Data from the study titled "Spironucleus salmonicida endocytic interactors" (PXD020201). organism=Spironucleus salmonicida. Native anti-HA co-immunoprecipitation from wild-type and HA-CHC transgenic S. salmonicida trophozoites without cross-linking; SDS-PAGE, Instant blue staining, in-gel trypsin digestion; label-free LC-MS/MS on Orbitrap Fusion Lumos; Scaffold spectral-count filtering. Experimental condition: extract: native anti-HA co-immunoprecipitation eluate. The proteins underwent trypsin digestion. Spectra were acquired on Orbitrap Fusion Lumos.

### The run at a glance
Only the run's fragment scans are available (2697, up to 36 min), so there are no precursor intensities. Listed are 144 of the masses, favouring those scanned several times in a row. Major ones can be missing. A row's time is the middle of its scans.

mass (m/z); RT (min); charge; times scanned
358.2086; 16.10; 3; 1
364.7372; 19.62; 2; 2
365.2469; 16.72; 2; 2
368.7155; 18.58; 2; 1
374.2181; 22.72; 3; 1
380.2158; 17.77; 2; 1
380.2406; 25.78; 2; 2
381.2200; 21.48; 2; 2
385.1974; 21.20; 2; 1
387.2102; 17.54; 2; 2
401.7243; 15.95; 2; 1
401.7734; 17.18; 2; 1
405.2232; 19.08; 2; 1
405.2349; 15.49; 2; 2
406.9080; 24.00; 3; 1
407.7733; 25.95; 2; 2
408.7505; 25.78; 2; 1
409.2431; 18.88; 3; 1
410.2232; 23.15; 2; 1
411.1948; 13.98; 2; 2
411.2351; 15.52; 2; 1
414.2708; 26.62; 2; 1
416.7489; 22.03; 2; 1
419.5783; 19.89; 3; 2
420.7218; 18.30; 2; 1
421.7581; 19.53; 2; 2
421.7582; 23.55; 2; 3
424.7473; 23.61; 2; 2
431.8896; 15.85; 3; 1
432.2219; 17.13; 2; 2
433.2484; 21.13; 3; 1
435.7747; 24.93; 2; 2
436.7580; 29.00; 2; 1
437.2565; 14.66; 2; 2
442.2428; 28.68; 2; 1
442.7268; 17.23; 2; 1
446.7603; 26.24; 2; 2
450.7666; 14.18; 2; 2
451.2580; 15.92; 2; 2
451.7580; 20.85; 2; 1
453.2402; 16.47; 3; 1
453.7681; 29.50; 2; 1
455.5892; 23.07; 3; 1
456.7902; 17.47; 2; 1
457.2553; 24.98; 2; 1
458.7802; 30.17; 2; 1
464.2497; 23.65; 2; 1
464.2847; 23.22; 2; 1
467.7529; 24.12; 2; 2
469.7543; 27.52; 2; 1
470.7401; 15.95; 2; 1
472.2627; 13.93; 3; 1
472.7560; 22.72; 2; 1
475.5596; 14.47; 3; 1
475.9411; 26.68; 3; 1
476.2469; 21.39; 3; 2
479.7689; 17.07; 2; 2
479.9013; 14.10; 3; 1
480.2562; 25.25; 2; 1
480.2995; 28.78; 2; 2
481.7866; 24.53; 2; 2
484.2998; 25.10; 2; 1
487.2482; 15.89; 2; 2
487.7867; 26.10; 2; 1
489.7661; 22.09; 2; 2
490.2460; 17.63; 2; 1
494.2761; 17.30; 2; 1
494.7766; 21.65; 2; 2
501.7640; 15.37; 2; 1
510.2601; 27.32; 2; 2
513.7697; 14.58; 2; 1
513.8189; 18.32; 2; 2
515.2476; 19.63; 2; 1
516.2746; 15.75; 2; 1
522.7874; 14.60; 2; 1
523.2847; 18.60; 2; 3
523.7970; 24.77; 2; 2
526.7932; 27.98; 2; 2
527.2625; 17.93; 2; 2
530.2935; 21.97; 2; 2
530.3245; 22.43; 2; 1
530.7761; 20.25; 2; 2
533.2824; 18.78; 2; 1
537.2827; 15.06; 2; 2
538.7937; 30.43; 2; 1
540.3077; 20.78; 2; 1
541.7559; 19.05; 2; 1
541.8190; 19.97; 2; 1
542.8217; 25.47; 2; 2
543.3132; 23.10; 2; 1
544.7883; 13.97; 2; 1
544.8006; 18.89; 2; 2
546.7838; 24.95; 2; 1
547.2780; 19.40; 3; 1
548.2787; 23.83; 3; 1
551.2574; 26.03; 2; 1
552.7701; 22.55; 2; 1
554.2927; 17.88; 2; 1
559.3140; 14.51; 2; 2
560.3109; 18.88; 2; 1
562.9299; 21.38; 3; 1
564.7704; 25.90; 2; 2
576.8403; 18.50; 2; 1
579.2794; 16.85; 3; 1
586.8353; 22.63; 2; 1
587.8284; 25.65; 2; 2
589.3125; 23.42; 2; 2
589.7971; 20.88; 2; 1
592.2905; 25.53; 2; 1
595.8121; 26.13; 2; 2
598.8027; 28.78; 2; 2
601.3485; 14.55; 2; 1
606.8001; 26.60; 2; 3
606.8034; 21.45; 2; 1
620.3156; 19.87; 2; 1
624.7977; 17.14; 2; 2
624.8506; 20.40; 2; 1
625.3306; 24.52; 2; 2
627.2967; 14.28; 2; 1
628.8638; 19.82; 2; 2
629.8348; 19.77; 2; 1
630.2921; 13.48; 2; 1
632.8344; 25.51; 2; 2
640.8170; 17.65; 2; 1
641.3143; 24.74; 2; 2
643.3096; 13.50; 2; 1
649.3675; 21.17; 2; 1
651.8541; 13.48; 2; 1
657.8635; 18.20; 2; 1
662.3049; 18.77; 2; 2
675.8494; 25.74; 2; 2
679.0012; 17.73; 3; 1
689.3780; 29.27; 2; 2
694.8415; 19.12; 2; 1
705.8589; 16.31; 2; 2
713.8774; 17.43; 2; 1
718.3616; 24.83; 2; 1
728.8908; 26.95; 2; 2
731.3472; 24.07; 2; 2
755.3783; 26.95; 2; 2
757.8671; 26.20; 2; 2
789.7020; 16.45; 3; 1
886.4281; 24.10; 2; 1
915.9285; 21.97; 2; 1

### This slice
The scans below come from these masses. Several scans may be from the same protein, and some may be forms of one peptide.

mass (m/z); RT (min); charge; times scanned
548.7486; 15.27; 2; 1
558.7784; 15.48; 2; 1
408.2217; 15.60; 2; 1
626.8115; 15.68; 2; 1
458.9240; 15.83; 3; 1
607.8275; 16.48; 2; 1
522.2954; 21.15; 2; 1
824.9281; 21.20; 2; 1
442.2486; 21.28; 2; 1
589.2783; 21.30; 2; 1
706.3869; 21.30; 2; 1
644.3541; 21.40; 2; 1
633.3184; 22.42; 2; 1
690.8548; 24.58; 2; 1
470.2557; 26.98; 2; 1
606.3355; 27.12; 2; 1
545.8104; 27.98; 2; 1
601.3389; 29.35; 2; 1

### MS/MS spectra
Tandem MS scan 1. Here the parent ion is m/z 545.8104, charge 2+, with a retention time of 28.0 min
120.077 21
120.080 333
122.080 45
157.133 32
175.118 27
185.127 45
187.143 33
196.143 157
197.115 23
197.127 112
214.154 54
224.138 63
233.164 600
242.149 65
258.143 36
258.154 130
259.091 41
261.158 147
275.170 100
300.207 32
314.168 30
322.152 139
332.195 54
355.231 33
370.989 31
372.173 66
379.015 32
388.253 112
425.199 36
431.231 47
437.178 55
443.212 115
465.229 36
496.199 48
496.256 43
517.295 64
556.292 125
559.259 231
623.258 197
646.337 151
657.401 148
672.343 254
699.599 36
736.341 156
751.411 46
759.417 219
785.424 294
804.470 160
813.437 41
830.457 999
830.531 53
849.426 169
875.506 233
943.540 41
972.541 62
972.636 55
Match: FIALEELQK (confidence 99%)
Source protein: CLASP domain-containing protein (SS50377_14984, V6LMM6)
Peak labels:
120.080  immonium F
157.133  int IA-CO
185.127  int IA
214.154  int LQ-CO
233.164  a2
242.149  int LQ
258.143  y2-NH3
259.091  int EE
261.158  b2
275.170  y2
314.168  int ALE
332.195  b3
372.173  int LEE
388.253  y3
443.212  int ALEE
517.295  y4
646.337  y5
759.417  y6
813.437  y7-NH3
830.457  y7
943.540  y8
Likely also present: LTAFILQQR [z=2] - y1 175.118, y3 431.231, y5 657.401, y6 804.470, y7 875.506

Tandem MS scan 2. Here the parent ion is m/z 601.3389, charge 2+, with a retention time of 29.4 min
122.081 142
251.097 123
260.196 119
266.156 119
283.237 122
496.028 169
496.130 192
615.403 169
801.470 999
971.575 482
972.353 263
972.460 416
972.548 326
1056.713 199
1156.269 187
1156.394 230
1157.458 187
Match: ETGLGEIEILK (confidence 90%)
Source protein: FtsJ cell division protein (SS50377_13400, V6LSC1)
Peak labels:
260.196  y2
615.403  y5
801.470  y7
971.575  y9

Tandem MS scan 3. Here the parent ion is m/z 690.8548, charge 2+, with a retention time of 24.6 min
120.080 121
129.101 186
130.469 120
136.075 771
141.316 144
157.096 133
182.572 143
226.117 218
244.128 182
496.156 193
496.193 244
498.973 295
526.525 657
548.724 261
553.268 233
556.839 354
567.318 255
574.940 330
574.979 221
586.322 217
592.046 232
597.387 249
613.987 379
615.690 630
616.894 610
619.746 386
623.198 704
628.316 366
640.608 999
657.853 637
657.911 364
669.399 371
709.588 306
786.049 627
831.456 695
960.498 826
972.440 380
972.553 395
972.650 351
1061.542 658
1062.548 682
Match: GVYTENAADSLIK (confidence 90%)
Source protein: CLASP domain-containing protein (SS50377_14984, V6LMM6)
Peak labels:
129.101  a2
136.075  immonium Y
157.096  b2
831.456  y8
960.498  y9
1061.542  y10
1062.548  y10 isotope

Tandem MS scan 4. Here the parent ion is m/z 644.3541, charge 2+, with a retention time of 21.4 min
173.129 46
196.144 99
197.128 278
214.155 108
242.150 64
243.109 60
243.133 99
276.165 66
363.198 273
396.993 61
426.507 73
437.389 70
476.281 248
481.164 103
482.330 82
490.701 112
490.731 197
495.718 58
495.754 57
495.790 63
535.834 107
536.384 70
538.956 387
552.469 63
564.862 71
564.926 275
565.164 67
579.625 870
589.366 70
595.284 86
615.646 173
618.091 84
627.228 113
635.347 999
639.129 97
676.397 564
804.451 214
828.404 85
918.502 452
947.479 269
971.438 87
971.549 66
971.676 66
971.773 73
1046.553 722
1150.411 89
Match: QLQNQSLLSTR (confidence 99%)
Source protein: SNF-2 family ATP dependent chromatin remodeling factor (SS50377_13186, V6LSW4)
Peak labels:
214.155  a2
242.150  b2
243.109  int QN
276.165  y2
363.198  y3
476.281  y4
589.366  y5
595.284  b5-NH3
635.347  prec-H2O++
676.397  y6
804.451  y7
918.502  y8
1046.553  y9

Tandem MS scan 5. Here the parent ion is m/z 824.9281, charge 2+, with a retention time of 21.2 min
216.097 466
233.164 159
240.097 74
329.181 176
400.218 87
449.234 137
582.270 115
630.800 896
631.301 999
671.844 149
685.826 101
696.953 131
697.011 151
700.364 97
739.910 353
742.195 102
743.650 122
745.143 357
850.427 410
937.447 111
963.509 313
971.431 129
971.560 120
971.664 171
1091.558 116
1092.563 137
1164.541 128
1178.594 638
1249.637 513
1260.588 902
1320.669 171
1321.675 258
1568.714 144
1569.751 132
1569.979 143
Match: SQLAASQLNSSLSQSK (confidence 99%)
Source protein: Uncharacterized protein (SS50377_24860, A0A9P8RXD5)
Peak labels:
216.097  b2
329.181  b3
400.218  b4
449.234  y4
850.427  y8
963.509  y9
1091.558  y10
1092.563  y10 isotope
1178.594  y11
1249.637  y12
1320.669  y13
1321.675  y13 isotope

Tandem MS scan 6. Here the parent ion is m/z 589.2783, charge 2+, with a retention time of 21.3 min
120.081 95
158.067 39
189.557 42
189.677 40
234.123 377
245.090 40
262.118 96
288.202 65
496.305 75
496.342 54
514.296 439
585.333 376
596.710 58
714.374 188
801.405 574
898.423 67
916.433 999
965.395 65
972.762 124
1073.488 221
Match: NFDSEAPEIR (confidence 99%)
Source protein: CLASP domain-containing protein (SS50377_14984, V6LMM6)
Peak labels:
120.081  immonium F
234.123  a2
245.090  b2-NH3
262.118  b2
288.202  y2
514.296  y4
585.333  y5
714.374  y6
801.405  y7
898.423  y8-H2O
916.433  y8

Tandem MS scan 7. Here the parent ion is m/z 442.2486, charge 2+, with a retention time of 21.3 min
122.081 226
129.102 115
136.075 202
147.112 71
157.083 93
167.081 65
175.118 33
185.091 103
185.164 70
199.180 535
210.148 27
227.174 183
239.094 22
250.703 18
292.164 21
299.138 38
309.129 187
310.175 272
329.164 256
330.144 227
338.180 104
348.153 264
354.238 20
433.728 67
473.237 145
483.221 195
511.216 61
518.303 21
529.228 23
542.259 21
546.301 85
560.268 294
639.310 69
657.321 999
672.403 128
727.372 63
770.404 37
Match: ILPSYYK (confidence 99%)
Source protein: SNF-2 family ATP dependent chromatin remodeling factor (SS50377_13186, V6LSW4)
Peak labels:
129.102  y1-H2O
136.075  immonium Y
147.112  y1
167.081  int PS-H2O
185.091  int PS
199.180  a2
227.174  b2
292.164  y2-H2O
310.175  y2
329.164  y5++
330.144  int PSY-H2O
348.153  int PSY
473.237  y3
511.216  int PSYY
542.259  y4-H2O
560.268  y4
639.310  y5-H2O
657.321  y5
770.404  y6

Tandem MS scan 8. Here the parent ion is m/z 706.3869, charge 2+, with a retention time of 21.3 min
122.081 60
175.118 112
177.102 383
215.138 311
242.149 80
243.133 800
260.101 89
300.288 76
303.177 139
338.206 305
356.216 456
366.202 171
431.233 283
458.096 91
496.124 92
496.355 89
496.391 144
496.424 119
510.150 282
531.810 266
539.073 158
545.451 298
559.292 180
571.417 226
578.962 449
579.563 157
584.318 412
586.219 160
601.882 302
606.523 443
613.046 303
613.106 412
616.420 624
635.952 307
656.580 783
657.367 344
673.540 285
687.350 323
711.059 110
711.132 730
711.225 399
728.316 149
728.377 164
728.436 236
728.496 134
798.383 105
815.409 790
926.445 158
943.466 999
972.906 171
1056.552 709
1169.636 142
Match: ELLLQQQQQQR (confidence 99%)
Source protein: CLASP domain-containing protein (SS50377_14984, V6LMM6)
Peak labels:
175.118  y1
215.138  a2
243.133  b2
303.177  y2
338.206  b3-H2O
356.216  b3
431.233  y3
559.292  y4
687.350  y5
798.383  y6-NH3
815.409  y6
926.445  y7-NH3
943.466  y7
1056.552  y8
1169.636  y9

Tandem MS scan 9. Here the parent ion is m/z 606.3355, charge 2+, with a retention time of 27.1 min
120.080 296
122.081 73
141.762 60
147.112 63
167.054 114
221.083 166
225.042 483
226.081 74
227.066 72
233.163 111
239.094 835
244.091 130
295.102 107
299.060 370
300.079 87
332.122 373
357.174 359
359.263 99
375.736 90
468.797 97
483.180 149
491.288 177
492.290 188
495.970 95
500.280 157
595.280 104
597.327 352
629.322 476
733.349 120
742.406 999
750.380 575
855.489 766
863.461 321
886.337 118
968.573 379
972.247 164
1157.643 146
Match: QDIILEEVPR (confidence 99%)
Source protein: Uncharacterized protein (SS50377_13769, V6LNK4)
Peak labels:
226.081  b2-H2O
227.066  b2-NH3
244.091  b2
357.174  b3
500.280  y4
597.327  prec-H2O++
629.322  y5
742.406  y6
855.489  y7
968.573  y8

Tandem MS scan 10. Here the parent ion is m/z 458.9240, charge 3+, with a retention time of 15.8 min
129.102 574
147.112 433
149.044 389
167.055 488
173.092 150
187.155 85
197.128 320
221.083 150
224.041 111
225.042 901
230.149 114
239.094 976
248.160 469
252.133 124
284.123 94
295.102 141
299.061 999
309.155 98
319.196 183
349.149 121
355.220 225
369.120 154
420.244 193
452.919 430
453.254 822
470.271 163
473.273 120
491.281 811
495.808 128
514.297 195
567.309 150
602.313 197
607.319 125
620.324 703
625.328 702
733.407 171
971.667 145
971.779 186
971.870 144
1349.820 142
Match: QLSKGQIEATATK (confidence 99%)
Source protein: FtsJ cell division protein (SS50377_13400, V6LSC1)
Peak labels:
129.102  y1-H2O
147.112  y1
173.092  int AT
230.149  y2-H2O
248.160  y2
319.196  y3
420.244  y4
452.919  prec-H2O+++
473.273  y5-H2O
491.281  y5
514.297  b5
567.309  y11++
602.313  y6-H2O
620.324  y6
625.328  b6-NH3
733.407  y7

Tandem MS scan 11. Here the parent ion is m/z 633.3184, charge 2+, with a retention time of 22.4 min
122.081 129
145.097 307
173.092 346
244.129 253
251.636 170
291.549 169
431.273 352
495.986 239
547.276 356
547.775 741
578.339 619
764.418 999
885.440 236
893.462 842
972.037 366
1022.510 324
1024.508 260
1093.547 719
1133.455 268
Match: TAAEEWFKQR (confidence 99%)
Source protein: FtsJ cell division protein (SS50377_13400, V6LSC1)
Peak labels:
145.097  a2
173.092  b2
244.129  b3
431.273  y3
547.276  y8++
578.339  y4
764.418  y5
893.462  y6
1022.510  y7
1093.547  y8

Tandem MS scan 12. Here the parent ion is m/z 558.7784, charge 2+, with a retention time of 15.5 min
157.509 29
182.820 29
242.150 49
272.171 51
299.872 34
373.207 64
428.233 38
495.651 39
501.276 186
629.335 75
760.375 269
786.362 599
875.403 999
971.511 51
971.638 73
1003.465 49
Match: LQDMQTQPR (confidence 99%)
Source protein: FtsJ cell division protein (SS50377_13400, V6LSC1)
Peak labels:
242.150  b2
272.171  y2
501.276  y4
629.335  y5
760.375  y6
875.403  y7
1003.465  y8

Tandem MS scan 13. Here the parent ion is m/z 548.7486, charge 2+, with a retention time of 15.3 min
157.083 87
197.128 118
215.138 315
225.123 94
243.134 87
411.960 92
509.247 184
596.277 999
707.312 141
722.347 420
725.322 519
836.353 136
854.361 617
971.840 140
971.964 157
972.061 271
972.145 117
Match: ELEESGYNR (confidence 99%)
Source protein: FtsJ cell division protein (SS50377_13400, V6LSC1)
Peak labels:
215.138  a2
225.123  b2-H2O
243.134  b2
509.247  y4
596.277  y5
707.312  y6-H2O
725.322  y6
836.353  y7-H2O
854.361  y7

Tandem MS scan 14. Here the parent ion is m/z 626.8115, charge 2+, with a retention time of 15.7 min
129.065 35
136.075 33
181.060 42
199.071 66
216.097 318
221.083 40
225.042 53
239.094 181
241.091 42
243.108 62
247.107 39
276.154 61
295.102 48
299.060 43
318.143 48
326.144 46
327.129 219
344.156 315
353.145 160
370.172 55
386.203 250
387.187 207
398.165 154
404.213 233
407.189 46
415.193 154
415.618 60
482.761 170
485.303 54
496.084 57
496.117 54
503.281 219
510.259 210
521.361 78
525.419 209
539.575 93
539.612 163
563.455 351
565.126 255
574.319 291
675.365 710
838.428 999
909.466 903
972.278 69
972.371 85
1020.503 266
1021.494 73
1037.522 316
Match: TNQAYTAVQEK (confidence 99%)
Source protein: FtsJ cell division protein (SS50377_13400, V6LSC1)
Peak labels:
136.075  immonium Y
199.071  b2-NH3
216.097  b2
243.108  int NQ
276.154  y2
326.144  b3-H2O
327.129  b3-NH3
344.156  b3
386.203  y3-H2O
387.187  y3-NH3
398.165  b4-NH3
404.213  y3
407.189  int AYTA
415.193  b4
503.281  y4
510.259  y9-H2O++
574.319  y5
675.365  y6
838.428  y7
909.466  y8
1020.503  y9-NH3
1037.522  y9

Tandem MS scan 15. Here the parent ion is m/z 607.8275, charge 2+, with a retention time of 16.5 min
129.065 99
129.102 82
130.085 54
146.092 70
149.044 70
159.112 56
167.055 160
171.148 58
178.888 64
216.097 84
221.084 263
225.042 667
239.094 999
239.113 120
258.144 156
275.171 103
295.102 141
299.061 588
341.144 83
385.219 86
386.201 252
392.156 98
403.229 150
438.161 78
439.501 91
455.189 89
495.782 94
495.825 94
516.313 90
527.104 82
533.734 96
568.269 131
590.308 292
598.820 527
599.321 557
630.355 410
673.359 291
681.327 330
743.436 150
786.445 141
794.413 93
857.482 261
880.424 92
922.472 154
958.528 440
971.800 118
Match: QQTNLNIQQK (confidence 99%)
Source protein: Uncharacterized protein (SS50377_13769, V6LNK4)
Peak labels:
129.102  y1-H2O
130.085  y1-NH3
216.097  int TN
239.113  b2-H2O
258.144  y2-NH3
275.171  y2
341.144  b3-NH3
385.219  y3-H2O
386.201  y3-NH3
403.229  y3
455.189  b4-NH3
516.313  y4
568.269  b5-NH3
598.820  prec-H2O++
599.321  prec-H2O++ isotope
630.355  y5
681.327  b6-H2O
743.436  y6
794.413  b7-H2O
857.482  y7
922.472  b8-H2O
958.528  y8

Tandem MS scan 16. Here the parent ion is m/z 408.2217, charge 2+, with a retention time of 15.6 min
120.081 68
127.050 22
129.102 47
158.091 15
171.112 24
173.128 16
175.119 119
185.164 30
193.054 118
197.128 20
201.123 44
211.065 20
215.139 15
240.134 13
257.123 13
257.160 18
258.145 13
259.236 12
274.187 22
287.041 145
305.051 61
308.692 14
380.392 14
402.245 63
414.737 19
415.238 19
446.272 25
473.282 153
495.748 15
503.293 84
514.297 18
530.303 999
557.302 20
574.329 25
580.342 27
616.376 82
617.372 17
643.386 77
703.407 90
Match: GDIGAQVR (confidence 99%)
Source protein: Tubulin specific chaperone D (SS50377_14335, V6LY89)
Peak labels:
158.091  y1-NH3
171.112  int IG
175.119  y1
257.123  int GAQ
257.160  y2-NH3
258.145  a3
274.187  y2
402.245  y3
473.282  y4
530.303  y5
643.386  y6

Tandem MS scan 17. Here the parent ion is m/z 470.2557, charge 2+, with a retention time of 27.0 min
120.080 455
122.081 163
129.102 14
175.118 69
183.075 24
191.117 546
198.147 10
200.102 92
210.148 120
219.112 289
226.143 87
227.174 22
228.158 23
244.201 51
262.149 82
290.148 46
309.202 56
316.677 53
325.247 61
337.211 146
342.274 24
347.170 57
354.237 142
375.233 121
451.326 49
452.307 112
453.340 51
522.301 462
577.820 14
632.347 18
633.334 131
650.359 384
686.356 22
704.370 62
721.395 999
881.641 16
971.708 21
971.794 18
Match: AFAQFLSR (confidence 99%)
Source protein: CLASP domain-containing protein (SS50377_14984, V6LMM6)
Peak labels:
120.080  immonium F
175.118  y1
191.117  a2
200.102  int AQ
219.112  b2
262.149  y2
290.148  b3
316.677  y5-H2O++
347.170  int FAQ
375.233  y3
522.301  y4
632.347  y5-H2O
633.334  y5-NH3
650.359  y5
704.370  y6-NH3
721.395  y6

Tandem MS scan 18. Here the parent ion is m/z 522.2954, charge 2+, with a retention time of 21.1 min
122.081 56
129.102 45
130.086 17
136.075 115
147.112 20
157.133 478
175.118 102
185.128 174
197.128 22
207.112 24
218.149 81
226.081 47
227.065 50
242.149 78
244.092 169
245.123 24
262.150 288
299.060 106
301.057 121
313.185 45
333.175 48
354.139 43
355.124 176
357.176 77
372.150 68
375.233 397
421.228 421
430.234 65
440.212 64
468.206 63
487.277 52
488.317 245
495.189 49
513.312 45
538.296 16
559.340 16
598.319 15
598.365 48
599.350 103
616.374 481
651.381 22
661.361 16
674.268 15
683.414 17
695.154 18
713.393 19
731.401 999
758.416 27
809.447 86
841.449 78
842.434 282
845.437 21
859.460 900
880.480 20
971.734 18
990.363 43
Match: ALQDQIISR (confidence 99%)
Source protein: FtsJ cell division protein (SS50377_13400, V6LSC1)
Peak labels:
157.133  a2
175.118  y1
185.128  b2
242.149  int LQ
244.092  int QD
245.123  y2-NH3
262.150  y2
313.185  b3
357.176  int LQD
372.150  int QDQ
375.233  y3
421.228  y7-H2O++
430.234  y7++
488.317  y4
598.365  y5-H2O
599.350  y5-NH3
616.374  y5
713.393  y6-H2O
731.401  y6
841.449  y7-H2O
842.434  y7-NH3
859.460  y7

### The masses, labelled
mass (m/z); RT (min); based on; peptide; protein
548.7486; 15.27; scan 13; ELEESGYNR; FtsJ cell division protein (V6LSC1)
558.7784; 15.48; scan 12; LQDMQTQPR; FtsJ cell division protein (V6LSC1)
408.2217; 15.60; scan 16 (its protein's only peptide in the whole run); GDIGAQVR; Tubulin specific chaperone D (V6LY89) (rests on one peptide)
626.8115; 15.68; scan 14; TNQAYTAVQEK; FtsJ cell division protein (V6LSC1)
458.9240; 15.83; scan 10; QLSKGQIEATATK; FtsJ cell division protein (V6LSC1)
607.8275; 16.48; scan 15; QQTNLNIQQK; Uncharacterized protein (V6LNK4)
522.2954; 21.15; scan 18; ALQDQIISR; FtsJ cell division protein (V6LSC1)
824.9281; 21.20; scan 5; SQLAASQLNSSLSQSK; Uncharacterized protein (A0A9P8RXD5)
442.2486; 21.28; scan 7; ILPSYYK; SNF-2 family ATP dependent chromatin remodeling factor (V6LSW4)
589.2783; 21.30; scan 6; NFDSEAPEIR; CLASP domain-containing protein (V6LMM6)
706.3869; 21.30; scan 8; ELLLQQQQQQR; CLASP domain-containing protein (V6LMM6)
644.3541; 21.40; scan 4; QLQNQSLLSTR; SNF-2 family ATP dependent chromatin remodeling factor (V6LSW4)
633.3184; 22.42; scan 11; TAAEEWFKQR; FtsJ cell division protein (V6LSC1)
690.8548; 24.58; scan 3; GVYTENAADSLIK; CLASP domain-containing protein (V6LMM6)
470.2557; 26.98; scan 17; AFAQFLSR; CLASP domain-containing protein (V6LMM6)
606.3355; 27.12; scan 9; QDIILEEVPR; Uncharacterized protein (V6LNK4)
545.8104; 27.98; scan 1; FIALEELQK; CLASP domain-containing protein (V6LMM6)
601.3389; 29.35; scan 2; ETGLGEIEILK; FtsJ cell division protein (V6LSC1)

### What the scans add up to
- Scans 1, 3, 6, 8 and 17: 5 peptides of CLASP domain-containing protein (SS50377_14984, V6LMM6). These scans cover residues 15-23, 386-398, 476-483, 713-723 and 895-904 of its 949 residues.
- Scans 2, 10, 11, 12, 13, 14 and 18: 7 peptides of FtsJ cell division protein (SS50377_13400, V6LSC1). These scans cover residues 389-397, 529-538, 630-640, 681-693, 708-716, 757-765 and 780-790 of its 866 residues.
- Scans 4 and 7: 2 peptides of SNF-2 family ATP dependent chromatin remodeling factor (SS50377_13186, V6LSW4). These scans cover residues 65-75 and 1154-1160 of its 1311 residues.
- Scans 9 and 15: 2 peptides of Uncharacterized protein (SS50377_13769, V6LNK4). These scans cover residues 53-62 and 515-524 of its 1360 residues.